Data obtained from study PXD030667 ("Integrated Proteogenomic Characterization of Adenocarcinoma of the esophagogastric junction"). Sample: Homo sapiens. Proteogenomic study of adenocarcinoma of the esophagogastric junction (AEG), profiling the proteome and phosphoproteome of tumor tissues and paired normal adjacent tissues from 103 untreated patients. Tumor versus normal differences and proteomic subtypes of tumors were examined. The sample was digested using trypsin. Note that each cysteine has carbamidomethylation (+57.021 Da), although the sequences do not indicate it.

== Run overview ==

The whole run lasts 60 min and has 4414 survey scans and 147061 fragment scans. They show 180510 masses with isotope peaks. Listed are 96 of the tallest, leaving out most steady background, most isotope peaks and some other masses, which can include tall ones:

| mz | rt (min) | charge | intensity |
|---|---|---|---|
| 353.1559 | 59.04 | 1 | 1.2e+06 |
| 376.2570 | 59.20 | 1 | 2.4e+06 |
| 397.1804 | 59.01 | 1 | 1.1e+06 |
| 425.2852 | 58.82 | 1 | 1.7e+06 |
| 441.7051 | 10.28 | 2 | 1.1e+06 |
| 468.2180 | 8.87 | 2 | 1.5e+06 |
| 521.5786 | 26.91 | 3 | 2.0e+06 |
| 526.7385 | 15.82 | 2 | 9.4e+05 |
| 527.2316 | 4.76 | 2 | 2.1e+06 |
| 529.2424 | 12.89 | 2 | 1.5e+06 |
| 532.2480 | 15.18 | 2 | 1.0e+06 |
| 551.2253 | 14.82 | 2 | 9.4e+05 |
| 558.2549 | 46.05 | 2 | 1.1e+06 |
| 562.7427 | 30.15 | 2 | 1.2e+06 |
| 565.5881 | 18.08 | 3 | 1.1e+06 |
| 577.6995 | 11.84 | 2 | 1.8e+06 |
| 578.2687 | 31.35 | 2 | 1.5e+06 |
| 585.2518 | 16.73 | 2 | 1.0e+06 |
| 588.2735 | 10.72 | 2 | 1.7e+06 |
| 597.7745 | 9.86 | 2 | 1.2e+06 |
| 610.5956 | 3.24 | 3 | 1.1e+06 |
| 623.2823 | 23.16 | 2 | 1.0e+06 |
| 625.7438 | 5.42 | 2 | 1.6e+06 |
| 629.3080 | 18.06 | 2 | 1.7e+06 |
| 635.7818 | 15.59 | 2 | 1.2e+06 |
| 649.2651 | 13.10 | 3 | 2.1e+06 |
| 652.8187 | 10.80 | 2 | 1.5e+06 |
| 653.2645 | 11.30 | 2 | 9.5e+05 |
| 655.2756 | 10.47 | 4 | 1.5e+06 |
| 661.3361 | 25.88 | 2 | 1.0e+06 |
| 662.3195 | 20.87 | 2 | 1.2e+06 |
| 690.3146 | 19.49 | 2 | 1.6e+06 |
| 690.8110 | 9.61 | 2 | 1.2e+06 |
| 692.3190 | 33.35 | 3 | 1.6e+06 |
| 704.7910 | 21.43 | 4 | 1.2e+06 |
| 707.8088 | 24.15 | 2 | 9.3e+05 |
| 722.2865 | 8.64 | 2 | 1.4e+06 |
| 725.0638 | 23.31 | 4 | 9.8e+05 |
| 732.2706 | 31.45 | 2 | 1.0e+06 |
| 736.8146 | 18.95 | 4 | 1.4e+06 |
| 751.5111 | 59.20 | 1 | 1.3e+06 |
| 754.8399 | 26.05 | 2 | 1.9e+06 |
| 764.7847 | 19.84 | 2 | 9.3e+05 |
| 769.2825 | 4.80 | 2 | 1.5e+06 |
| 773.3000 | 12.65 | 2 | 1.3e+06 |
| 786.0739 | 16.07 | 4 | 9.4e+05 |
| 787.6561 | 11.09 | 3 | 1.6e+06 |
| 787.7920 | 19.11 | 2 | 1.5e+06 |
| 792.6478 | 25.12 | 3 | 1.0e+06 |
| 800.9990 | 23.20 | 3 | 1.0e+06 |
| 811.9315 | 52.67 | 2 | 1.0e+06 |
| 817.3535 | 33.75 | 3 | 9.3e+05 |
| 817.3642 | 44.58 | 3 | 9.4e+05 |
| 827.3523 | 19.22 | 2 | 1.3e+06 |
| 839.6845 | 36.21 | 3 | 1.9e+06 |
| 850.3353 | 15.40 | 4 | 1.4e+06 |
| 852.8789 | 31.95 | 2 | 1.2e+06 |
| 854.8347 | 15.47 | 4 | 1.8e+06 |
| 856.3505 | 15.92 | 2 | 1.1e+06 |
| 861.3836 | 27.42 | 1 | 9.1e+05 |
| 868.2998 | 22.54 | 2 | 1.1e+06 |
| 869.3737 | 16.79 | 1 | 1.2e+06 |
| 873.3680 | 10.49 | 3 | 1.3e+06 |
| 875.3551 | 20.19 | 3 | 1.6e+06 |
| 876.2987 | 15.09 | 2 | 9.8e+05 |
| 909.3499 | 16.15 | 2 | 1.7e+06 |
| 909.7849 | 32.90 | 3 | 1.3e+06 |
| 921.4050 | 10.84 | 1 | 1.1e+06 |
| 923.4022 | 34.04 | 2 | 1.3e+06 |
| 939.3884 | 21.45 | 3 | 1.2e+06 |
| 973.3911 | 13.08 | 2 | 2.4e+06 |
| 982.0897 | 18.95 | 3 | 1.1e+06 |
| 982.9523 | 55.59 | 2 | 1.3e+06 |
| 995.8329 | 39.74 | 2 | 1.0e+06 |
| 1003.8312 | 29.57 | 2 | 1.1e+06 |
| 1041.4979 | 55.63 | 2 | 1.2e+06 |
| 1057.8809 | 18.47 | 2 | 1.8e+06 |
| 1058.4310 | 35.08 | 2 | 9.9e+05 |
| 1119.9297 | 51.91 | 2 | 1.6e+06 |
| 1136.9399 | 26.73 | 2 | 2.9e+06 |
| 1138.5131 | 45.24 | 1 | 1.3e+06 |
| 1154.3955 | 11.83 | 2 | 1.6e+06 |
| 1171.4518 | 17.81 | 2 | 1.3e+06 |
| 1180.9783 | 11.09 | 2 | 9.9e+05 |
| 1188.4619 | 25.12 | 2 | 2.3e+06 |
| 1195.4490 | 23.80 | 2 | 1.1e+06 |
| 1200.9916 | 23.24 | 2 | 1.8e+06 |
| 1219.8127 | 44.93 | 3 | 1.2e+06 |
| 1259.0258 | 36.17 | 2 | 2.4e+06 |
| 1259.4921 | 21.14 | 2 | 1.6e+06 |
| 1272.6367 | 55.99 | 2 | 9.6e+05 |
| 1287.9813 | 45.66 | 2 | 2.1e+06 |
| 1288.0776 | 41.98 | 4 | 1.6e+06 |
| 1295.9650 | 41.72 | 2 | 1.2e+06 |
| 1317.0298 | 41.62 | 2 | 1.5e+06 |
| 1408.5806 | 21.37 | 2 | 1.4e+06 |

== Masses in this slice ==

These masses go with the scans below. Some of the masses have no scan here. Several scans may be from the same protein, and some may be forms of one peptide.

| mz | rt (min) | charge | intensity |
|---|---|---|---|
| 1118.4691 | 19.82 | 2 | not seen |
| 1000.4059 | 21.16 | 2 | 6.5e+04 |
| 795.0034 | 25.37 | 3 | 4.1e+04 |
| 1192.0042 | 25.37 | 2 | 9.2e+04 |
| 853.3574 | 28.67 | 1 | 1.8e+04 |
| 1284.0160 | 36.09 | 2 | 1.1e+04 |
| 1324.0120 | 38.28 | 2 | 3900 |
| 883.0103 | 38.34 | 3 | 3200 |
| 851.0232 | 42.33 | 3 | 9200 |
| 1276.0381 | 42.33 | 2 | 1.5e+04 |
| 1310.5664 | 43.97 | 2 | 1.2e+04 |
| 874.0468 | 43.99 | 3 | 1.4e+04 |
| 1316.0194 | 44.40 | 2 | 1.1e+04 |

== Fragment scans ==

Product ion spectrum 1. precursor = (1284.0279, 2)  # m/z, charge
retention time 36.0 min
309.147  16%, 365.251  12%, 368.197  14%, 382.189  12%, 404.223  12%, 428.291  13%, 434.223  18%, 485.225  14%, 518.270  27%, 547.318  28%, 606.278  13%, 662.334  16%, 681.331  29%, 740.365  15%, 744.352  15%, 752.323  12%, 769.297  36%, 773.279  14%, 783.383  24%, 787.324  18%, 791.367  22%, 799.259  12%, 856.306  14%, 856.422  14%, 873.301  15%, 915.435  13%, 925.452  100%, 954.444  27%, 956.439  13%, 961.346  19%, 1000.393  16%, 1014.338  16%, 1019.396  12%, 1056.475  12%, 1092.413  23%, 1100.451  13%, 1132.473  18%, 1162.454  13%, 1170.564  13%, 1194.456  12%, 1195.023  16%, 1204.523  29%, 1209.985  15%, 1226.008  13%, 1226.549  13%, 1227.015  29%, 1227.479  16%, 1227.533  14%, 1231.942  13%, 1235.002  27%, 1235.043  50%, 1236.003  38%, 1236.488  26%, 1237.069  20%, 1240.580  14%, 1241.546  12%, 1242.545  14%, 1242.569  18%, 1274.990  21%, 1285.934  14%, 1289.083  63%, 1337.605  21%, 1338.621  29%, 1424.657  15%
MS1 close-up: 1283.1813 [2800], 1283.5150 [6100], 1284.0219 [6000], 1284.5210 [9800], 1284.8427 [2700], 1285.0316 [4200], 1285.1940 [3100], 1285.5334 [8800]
Fragment assignments: 518.27 is y5 | 681.33 is y6 +Y | 925.45 is y8 +PF | 1240.58 is y11 +GEE | 1337.61 is y12 +P | 1424.66 is y13 +S | 1227.48 is y21^2 | 752.32 is b6 | 783.38 is b7-98 | 1132.47 is b10-98 | 1235.04 is precursor-98^2
Suggested sequence: LKS[+79.9663]VEDEM[+15.9949]DSPGEEPFYTGQGR - 0.85
Protein: Nuclear factor 1 A-type (NFIA, Q12857)

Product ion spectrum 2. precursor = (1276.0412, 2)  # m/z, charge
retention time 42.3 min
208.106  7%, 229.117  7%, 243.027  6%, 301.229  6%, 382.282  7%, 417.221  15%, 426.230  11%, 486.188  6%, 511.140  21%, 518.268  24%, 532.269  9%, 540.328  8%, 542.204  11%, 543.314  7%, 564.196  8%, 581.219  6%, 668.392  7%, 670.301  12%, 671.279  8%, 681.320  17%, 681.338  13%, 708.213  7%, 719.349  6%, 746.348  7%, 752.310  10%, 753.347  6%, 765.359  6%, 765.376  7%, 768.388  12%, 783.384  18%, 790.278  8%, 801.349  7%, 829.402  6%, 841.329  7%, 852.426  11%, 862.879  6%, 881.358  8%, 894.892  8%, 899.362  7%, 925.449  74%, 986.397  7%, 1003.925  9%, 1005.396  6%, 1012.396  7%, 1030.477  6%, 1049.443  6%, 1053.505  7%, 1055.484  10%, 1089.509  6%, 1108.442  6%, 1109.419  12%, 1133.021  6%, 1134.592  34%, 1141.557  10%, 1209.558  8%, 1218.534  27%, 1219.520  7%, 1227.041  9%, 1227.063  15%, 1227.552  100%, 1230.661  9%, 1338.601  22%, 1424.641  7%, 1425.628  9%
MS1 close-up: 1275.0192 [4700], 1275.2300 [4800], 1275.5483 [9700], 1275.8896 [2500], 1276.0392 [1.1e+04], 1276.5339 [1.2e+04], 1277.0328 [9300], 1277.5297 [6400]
Relative to scan 1, this peptide measures about 15.97 Da lighter. Shared peaks include scan 1's b6, y5, y6, y8 and y13. Moved by the same mass, divided by the ion's charge: that scan's y21^2 to 1219.52.
Fragment assignments: 417.22 is y4 | 518.27 is y5 +T | 681.34 is y6 +Y | 925.45 is y8 +PF | 1424.64 is y13 | 1219.52 is y21^2 | 752.31 is b6 | 881.36 is b7 +E | 1012.40 is b8 +M | 783.38 is b7-98 | 1109.42 is b9-18 | 1227.04 is precursor-98^2 | 511.14 is int. S[+79.9663]VED
Suggested sequence: LKS[+79.9663]VEDEMDSPGEEPFYTGQGR - 0.90
Protein: Nuclear factor 1 A-type (NFIA, Q12857)

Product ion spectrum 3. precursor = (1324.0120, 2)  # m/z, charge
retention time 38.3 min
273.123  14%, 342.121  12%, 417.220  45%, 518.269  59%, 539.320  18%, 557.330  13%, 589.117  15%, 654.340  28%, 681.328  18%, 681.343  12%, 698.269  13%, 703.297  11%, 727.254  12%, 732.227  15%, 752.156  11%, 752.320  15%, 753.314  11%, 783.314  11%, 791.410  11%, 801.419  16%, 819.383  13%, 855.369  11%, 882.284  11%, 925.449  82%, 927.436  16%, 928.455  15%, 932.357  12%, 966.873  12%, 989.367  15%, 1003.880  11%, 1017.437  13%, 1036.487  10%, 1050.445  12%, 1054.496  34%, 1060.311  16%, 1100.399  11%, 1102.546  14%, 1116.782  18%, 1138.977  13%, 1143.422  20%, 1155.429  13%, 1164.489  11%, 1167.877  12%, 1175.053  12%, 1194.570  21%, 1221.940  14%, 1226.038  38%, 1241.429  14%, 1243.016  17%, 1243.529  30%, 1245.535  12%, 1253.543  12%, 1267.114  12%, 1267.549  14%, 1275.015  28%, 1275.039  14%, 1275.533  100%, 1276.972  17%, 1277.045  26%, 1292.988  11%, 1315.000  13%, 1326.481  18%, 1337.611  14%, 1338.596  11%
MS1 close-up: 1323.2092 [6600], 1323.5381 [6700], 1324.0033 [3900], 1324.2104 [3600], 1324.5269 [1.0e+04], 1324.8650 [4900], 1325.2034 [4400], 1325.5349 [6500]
Compared with scan 1, the neutral mass is about 79.97 Da heavier. Recurring here: that scan's b6, y5, y6, y8 and y12.
Fragment assignments: 417.22 is y4 | 518.27 is y5 +T | 681.33 is y6 +Y | 925.45 is y8 +PF | 1054.50 is y9 +E | 1337.61 is y12 +PGE | 752.32 is b6 | 1143.42 is b9 +EM[+15.9949]D | 1036.49 is y9-18 | 539.32 is b5-98 | 654.34 is b6-98 | 1275.04 is precursor-98^2 | 1315.00 is precursor-18^2
Suggested sequence: LKS[+79.9663]VEDEM[+15.9949]DS[+79.9663]PGEEPFYTGQGR - 0.90
Protein: Nuclear factor 1 A-type (NFIA, Q12857)

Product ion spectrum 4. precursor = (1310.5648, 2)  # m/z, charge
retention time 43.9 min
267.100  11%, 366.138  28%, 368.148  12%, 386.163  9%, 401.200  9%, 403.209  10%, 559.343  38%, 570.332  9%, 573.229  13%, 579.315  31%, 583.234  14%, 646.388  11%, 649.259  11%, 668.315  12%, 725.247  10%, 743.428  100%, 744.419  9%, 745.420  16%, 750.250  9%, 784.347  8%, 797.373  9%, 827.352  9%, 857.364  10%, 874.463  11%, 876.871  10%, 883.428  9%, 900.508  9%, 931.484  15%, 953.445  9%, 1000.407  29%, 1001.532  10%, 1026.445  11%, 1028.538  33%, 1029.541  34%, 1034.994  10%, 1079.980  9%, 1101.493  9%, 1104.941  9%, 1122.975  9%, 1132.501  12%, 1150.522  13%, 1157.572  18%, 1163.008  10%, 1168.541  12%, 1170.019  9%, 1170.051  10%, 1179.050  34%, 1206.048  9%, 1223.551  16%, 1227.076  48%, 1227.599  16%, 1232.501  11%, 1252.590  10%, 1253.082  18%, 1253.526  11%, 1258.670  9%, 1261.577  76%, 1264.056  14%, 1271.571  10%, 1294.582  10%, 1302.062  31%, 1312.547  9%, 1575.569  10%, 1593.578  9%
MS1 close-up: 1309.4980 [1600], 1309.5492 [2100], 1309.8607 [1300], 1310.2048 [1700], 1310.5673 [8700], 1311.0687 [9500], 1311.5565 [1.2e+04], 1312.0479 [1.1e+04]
Fragment assignments: 559.34 is y5 | 646.39 is y6 +S | 743.43 is y7 +P | 874.46 is y8 +M | 931.48 is y9 +G | 1028.54 is y10 +P | 1157.57 is y11 +E | 883.43 is y16^2 | 1227.08 is y24^2 | 1170.02 is y23-17^2 | 368.15 is b5-98 | 583.23 is b7-98 | 750.25 is b8-18 | 1000.41 is b11-98 | 1575.57 is b15-17 | 1261.58 is precursor-98^2 | 1302.06 is precursor-17^2 | 386.16 is int. PGSGS | 1029.54 is y10 13C
Suggested sequence: S[+79.9663]PGSGSQSSGWHEVEPGMPSPTTLK - 0.80
Protein: Nuclear factor 1 A-type (NFIA, Q12857), if the peptide is right

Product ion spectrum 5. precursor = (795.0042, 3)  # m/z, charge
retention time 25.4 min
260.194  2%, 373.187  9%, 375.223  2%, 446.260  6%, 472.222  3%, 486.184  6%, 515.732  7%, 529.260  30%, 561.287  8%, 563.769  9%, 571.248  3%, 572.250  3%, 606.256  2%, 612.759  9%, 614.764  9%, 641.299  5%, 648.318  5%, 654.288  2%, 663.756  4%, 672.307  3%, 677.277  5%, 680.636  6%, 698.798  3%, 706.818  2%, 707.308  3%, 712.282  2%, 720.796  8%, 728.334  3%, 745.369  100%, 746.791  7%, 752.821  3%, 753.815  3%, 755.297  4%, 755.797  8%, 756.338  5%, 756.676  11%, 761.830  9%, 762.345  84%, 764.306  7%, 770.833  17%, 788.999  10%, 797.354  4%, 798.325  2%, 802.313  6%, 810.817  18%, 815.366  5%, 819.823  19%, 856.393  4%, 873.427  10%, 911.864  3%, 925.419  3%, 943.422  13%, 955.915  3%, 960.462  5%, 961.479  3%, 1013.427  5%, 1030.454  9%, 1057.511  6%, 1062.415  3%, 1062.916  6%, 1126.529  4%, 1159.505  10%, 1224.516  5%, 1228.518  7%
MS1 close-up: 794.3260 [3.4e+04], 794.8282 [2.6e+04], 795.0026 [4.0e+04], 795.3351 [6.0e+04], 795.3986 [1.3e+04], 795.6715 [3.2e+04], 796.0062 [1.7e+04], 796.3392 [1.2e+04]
Fragment assignments: 260.19 is y2 +IK | 375.22 is y3 +D | 446.26 is y4 +A | 561.29 is y5 +D | 648.32 is y6 +S | 745.37 is y7 +P | 373.19 is y7^2 | 873.43 is y8 +Q | 960.46 is y9 +S | 1057.51 is y10 +P | 529.26 is y10^2 | 1224.52 is y11 +S[+79.9663] | 612.76 is y11^2 | 677.28 is y12^2 +E | 720.80 is y13^2 +S | 641.30 is b6 | 728.33 is b7 +S | 815.37 is b8 +S | 943.42 is b9 +Q | 1030.45 is b10 +S | 515.73 is b10^2 | 1159.51 is b11 +E | 663.76 is b12^2 +S[+79.9663] | 712.28 is b13^2 +P | 755.80 is b14^2 +S | 819.82 is b15^2 +Q | 911.86 is b17^2 +PS | 1062.42 is b20^2 +DAD | 856.39 is y8-17 | 1126.53 is y11-98 | 563.77 is y11-98^2 | 797.35 is b8-18 | 925.42 is b9-18 | 1013.43 is b10-17 | 571.25 is b11-18^2 | 1228.52 is b12-98 | 614.76 is b12-98^2 | 746.79 is b14-18^2 | 770.83 is b15-98^2 | 810.82 is b15-18^2 | 955.92 is b19-98^2 | 762.35 is precursor-98^3 | 789.00 is precursor-18^3 | 486.18 is int. PSDAD | 1062.92 is b20^2 13C
Suggested sequence: FVHAADSSQSES[+79.9663]PSQPSDADIK - 0.99
Protein: Nuclear factor 1 A-type (NFIA, Q12857)

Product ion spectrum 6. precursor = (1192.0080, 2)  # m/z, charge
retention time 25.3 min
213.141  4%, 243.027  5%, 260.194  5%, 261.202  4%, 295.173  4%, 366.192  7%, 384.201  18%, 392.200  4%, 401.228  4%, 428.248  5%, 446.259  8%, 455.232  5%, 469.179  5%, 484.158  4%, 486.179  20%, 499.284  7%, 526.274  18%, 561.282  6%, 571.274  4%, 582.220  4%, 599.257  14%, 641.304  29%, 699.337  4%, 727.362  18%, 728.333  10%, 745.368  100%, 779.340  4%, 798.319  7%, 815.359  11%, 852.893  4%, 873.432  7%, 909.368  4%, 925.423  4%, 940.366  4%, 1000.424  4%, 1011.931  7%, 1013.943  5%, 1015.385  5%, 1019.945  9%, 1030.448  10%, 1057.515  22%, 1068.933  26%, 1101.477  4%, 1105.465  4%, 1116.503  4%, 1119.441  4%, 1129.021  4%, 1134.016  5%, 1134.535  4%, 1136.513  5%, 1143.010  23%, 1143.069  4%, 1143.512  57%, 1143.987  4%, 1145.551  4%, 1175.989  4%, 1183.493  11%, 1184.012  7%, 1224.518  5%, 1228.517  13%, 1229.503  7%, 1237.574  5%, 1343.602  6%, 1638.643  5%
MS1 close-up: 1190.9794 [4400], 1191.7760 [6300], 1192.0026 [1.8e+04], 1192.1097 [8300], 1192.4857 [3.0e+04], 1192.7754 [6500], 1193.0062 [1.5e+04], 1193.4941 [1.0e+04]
The same neutral mass as scan 5, in a different charge state and at about the same time. Shared peaks include scan 5's b10, y2, y4, y5, y7, y8, y10 and y11.
Fragment assignments: 260.19 is y2 +IK | 446.26 is y4 +AD | 561.28 is y5 +D | 745.37 is y7 +PS | 873.43 is y8 +Q | 1057.52 is y10 +PS | 1224.52 is y11 +S[+79.9663] | 1000.42 is y19^2 | 1068.93 is y20^2 +H | 384.20 is b3 +FVH | 455.23 is b4 +A | 526.27 is b5 +A | 641.30 is b6 +D | 728.33 is b7 +S | 815.36 is b8 +S | 1030.45 is b10 +QS | 1638.64 is b15 | 428.25 is y4-18 | 727.36 is y7-18 | 779.34 is y15-98^2 | 1019.95 is y20-98^2 | 366.19 is b3-18 | 925.42 is b9-18 | 1228.52 is b12-98 | 1143.01 is precursor-98^2 | 1183.49 is precursor-17^2 | 486.18 is int. PSDAD | 1143.51 is precursor-98^2 13C
Suggested sequence: FVHAADSSQSES[+79.9663]PSQPSDADIK - 0.98
Protein: Nuclear factor 1 A-type (NFIA, Q12857)

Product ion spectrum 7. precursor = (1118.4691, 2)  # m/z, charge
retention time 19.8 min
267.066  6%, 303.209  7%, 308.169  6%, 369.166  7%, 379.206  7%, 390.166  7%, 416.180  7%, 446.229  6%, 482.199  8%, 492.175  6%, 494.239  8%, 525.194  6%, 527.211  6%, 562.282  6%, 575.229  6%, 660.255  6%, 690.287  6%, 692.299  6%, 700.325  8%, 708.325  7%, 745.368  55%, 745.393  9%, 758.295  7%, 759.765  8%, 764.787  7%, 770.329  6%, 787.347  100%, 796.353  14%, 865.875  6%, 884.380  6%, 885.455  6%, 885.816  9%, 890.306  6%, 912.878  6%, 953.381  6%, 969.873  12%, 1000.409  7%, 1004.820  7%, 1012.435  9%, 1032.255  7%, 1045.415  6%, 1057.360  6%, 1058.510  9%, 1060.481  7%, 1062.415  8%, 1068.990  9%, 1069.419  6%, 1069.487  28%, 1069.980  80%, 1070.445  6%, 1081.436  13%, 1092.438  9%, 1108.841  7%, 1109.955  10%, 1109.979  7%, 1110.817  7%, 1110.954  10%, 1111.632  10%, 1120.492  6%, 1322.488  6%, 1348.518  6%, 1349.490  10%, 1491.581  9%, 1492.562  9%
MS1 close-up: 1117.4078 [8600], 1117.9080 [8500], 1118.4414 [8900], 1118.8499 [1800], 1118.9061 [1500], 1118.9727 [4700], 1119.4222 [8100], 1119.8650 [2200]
Compared with scan 5, the neutral mass is about 147.07 Da lighter. Shared peaks include that scan's y7. Shifted by that mass: scan 5's b6 to 494.24 (b5 here), b9 to 796.35 (b8 here), b11 to 1012.44 (b10 here).
Fragment assignments: 745.37 is y7 | 1000.41 is y19^2 | 308.17 is b3 +VHA | 379.21 is b4 +A | 494.24 is b5 +D | 796.35 is b8 +SSQ | 1012.44 is b10 +SE | 1491.58 is b14 | 1045.42 is b20^2 | 1081.44 is b11-98 | 1069.49 is precursor-98^2 | 1109.96 is precursor-17^2
Suggested sequence: VHAADSSQSES[+79.9663]PSQPSDADIK - 0.70; or VHAADSSQSESPS[+79.9663]QPSDADIK - 0.10
Protein: Nuclear factor 1 A-type (NFIA, Q12857), if the peptide is right

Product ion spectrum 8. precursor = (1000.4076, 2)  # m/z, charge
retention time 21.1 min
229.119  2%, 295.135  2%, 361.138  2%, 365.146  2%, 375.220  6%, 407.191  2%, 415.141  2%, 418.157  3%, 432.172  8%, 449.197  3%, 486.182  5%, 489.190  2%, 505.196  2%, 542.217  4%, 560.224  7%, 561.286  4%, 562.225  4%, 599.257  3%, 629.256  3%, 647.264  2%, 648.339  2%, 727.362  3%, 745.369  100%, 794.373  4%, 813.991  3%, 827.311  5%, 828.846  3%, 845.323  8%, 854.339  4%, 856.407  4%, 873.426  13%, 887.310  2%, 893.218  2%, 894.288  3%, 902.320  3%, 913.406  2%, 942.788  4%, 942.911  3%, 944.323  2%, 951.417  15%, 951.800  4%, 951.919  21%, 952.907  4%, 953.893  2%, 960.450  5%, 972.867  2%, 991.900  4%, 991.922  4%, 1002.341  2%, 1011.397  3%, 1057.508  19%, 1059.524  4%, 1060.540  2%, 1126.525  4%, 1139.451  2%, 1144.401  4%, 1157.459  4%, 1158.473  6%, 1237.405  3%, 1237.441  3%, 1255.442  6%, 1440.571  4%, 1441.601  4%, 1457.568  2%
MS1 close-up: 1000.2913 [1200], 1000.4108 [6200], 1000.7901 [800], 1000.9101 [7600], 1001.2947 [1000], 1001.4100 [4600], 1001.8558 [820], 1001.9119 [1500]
Relative to scan 5, this peptide measures about 383.19 Da lighter. Recurring here: that scan's y3, y5, y7, y8, y9 and y10. Moved by the same mass: scan 5's b8 to 432.17 (b5 here), b9 to 560.22 (b6 here), b10 to 647.26 (b7 here).
Fragment assignments: 375.22 is y3 +DIK | 561.29 is y5 +DA | 745.37 is y7 +PS | 873.43 is y8 +Q | 960.45 is y9 +S | 1057.51 is y10 +P | 1440.57 is y13 +SES[+79.9663] | 432.17 is b5 | 560.22 is b6 +Q | 647.26 is b7 +S | 1255.44 is b12 | 727.36 is y7-18 | 856.41 is y8-17 | 1126.53 is y11-98 | 542.22 is b6-18 | 629.26 is b7-18 | 845.32 is b9-98 | 1157.46 is b12-98 | 1237.44 is b12-18 | 951.42 is precursor-98^2 | 991.90 is precursor-17^2 | 229.12 is int. DI | 418.16 is int. DSSQ | 486.18 is int. PSDAD | 951.92 is precursor-98^2 13C
Suggested sequence: AADSSQSES[+79.9663]PSQPSDADIK - 0.95
Protein: Nuclear factor 1 A-type (NFIA, Q12857)

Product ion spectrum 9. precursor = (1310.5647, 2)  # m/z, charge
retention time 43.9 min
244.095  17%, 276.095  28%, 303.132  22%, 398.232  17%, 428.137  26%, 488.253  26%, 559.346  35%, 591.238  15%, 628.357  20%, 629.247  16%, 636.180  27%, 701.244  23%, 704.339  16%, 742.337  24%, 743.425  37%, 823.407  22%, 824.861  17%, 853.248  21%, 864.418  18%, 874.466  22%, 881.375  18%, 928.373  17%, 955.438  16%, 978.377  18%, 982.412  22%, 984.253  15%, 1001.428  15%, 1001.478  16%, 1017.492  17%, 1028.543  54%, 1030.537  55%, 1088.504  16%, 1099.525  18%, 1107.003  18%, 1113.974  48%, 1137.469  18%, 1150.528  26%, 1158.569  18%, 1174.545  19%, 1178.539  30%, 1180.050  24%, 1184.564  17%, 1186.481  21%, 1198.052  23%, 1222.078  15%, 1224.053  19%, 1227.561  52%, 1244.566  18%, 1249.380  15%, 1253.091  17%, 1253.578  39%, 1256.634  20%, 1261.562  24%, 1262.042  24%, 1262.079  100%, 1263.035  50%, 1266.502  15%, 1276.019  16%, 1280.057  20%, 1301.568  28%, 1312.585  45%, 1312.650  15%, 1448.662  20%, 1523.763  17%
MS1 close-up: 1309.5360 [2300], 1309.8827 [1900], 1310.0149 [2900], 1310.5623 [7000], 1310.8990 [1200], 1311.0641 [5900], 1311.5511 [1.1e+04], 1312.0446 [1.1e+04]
Fragment assignments: 559.35 is y5 | 743.43 is y7 +PS | 874.47 is y8 +M | 1028.54 is y10 +PG | 1256.63 is y12 +VE | 1178.54 is y23^2 | 628.36 is y6-18 | 1137.47 is b12-98 | 1266.50 is b13-98 | 824.86 is b17-98^2 | 982.41 is b20-98^2 | 1261.56 is precursor-98^2 | 1301.57 is precursor-18^2
Suggested sequence: S[+79.9663]PGSGSQSSGWHEVEPGMPSPTTLK - 0.90
Protein: Nuclear factor 1 A-type (NFIA, Q12857)

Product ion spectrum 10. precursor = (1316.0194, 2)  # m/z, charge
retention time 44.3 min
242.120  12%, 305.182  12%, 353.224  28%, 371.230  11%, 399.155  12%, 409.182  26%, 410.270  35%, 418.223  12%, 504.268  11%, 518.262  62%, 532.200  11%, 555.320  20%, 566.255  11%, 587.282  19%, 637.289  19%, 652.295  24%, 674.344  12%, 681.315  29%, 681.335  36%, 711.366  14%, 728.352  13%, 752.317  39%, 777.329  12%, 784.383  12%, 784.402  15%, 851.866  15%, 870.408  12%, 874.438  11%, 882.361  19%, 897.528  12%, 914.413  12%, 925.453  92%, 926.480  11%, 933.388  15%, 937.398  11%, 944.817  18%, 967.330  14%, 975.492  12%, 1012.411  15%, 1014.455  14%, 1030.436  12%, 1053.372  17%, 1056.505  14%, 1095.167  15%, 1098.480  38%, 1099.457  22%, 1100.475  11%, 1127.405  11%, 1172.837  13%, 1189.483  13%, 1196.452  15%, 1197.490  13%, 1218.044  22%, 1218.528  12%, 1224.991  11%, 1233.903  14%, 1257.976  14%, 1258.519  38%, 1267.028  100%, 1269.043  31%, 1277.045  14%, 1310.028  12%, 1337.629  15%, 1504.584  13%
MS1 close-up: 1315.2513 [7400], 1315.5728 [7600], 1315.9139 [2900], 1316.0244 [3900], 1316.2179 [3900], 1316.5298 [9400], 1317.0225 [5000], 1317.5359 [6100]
Compared with scan 2, the neutral mass is about 79.96 Da heavier. The peaks in common include scan 2's b6, b8, y5, y6 and y8. Shifted by that mass: scan 2's y13 to 1504.58.
Fragment assignments: 518.26 is y5 | 681.34 is y6 +Y | 925.45 is y8 +PF | 1337.63 is y12 | 1504.58 is y13 +S[+79.9663] | 409.18 is b3 +LKS[+79.9663] | 637.29 is b5 +VE | 752.32 is b6 +D | 1012.41 is b8 +EM | 1053.37 is y18-18^2 | 410.27 is b4-98 | 914.41 is b8-98 | 1196.45 is b10-98 | 967.33 is b16-17^2 | 1127.41 is b19-18^2 | 1267.03 is precursor-98^2 | 566.26 is int. PFYTG
Suggested sequence: LKS[+79.9663]VEDEMDS[+79.9663]PGEEPFYTGQGR - 0.90
Protein: Nuclear factor 1 A-type (NFIA, Q12857)

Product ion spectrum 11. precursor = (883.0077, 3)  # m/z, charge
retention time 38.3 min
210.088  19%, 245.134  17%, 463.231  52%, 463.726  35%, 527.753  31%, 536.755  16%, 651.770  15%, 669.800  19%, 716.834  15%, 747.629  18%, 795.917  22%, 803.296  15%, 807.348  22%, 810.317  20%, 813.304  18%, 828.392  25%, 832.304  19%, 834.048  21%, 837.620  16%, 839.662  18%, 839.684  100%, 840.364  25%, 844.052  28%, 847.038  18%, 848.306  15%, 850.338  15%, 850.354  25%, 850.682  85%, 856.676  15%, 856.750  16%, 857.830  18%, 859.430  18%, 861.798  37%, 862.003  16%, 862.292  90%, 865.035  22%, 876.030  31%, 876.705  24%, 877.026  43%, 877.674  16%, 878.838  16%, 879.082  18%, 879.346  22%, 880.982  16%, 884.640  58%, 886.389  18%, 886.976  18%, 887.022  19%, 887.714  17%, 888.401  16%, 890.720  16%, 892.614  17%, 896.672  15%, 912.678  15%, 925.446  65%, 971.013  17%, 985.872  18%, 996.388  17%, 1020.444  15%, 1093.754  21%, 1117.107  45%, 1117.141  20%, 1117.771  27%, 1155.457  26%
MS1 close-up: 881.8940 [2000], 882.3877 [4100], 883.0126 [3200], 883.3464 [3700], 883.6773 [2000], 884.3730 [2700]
Fragment assignments: 828.39 is y7 | 925.45 is y8 +P | 463.23 is y8^2 | 527.75 is y9^2 +E | 810.32 is y14^2 | 861.80 is b14^2 | 850.35 is precursor-98^3 | 877.03 is precursor-18^3
Suggested sequence: LKS[+79.9663]VEDEM[+15.9949]DS[+79.9663]PGEEPFYTGQGR - 0.60
Protein: Nuclear factor 1 A-type (NFIA, Q12857), if the peptide is right

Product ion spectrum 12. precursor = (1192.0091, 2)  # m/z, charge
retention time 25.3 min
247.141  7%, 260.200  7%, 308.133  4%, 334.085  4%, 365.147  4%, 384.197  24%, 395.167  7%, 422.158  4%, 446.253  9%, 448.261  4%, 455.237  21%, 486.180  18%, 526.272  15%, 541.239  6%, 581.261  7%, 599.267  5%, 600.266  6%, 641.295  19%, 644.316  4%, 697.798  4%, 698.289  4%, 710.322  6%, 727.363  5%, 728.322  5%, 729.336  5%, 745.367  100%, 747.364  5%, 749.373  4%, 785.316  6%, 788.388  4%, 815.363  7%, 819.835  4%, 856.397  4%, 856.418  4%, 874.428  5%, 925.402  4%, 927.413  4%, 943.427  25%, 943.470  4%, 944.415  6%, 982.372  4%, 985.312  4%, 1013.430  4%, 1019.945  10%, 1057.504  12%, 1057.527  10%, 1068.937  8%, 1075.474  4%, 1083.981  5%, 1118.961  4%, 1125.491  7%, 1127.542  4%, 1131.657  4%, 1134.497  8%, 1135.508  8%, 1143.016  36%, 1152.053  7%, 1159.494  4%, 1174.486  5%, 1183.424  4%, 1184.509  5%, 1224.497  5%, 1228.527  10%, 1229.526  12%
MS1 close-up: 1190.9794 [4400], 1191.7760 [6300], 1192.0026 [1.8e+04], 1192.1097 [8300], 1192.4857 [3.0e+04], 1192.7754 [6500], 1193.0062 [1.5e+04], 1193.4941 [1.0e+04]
The same precursor as scan 6 and at about the same time. Recurring here: scan 6's b7, b8, y2, y4, y7, y10, y11 and y20^2.
Fragment assignments: 260.20 is y2 +IK | 446.25 is y4 +AD | 745.37 is y7 +PSD | 1057.53 is y10 +PSQ | 1224.50 is y11 +S[+79.9663] | 1068.94 is y20^2 | 247.14 is b2 +FV | 384.20 is b3 +H | 455.24 is b4 +A | 526.27 is b5 +A | 641.30 is b6 +D | 728.32 is b7 +S | 815.36 is b8 +S | 943.43 is b9 +Q | 1159.49 is b11 +SE | 819.84 is b15^2 | 1118.96 is b21^2 | 727.36 is y7-18 | 856.40 is y8-17 | 1019.95 is y20-98^2 | 710.32 is b7-18 | 925.40 is b9-18 | 1013.43 is b10-17 | 1228.53 is b12-98 | 1143.02 is precursor-98^2 | 395.17 is int. HAAD | 486.18 is int. PSDAD | 599.27 is int. PSDADI | 1229.53 is b12-98 13C
Suggested sequence: FVHAADSSQSES[+79.9663]PSQPSDADIK - 0.98
Protein: Nuclear factor 1 A-type (NFIA, Q12857)

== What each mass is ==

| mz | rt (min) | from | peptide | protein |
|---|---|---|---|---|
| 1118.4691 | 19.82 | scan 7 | VHAADSSQSES[+79.9663]PSQPSDADIK (uncertain) | NFIA, if the peptide is right |
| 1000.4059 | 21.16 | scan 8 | AADSSQSES[+79.9663]PSQPSDADIK | NFIA |
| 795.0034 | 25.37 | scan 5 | FVHAADSSQSES[+79.9663]PSQPSDADIK | NFIA |
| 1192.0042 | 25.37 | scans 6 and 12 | FVHAADSSQSES[+79.9663]PSQPSDADIK | NFIA |
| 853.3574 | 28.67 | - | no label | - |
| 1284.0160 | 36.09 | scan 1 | LKS[+79.9663]VEDEM[+15.9949]DSPGEEPFYTGQGR | NFIA |
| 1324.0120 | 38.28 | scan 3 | LKS[+79.9663]VEDEM[+15.9949]DS[+79.9663]PGEEPFYTGQGR | NFIA |
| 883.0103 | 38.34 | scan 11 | LKS[+79.9663]VEDEM[+15.9949]DS[+79.9663]PGEEPFYTGQGR (uncertain) | NFIA, if the peptide is right |
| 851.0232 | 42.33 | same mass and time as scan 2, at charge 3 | LKS[+79.9663]VEDEMDSPGEEPFYTGQGR | NFIA |
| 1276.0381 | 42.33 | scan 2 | LKS[+79.9663]VEDEMDSPGEEPFYTGQGR | NFIA |
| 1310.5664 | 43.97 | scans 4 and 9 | S[+79.9663]PGSGSQSSGWHEVEPGMPSPTTLK | NFIA |
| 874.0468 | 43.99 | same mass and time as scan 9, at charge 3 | S[+79.9663]PGSGSQSSGWHEVEPGMPSPTTLK | NFIA |
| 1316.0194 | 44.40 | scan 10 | LKS[+79.9663]VEDEMDS[+79.9663]PGEEPFYTGQGR | NFIA |

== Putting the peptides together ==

- Scans 1, 2, 3, 5, 6, 8, 9, 10 and 12: 4 peptides of Nuclear factor 1 A-type (NFIA, Q12857). These scans cover residues 182-203 and 278-324 of its 509 residues. Scans 4, 7 and 11 may belong here too.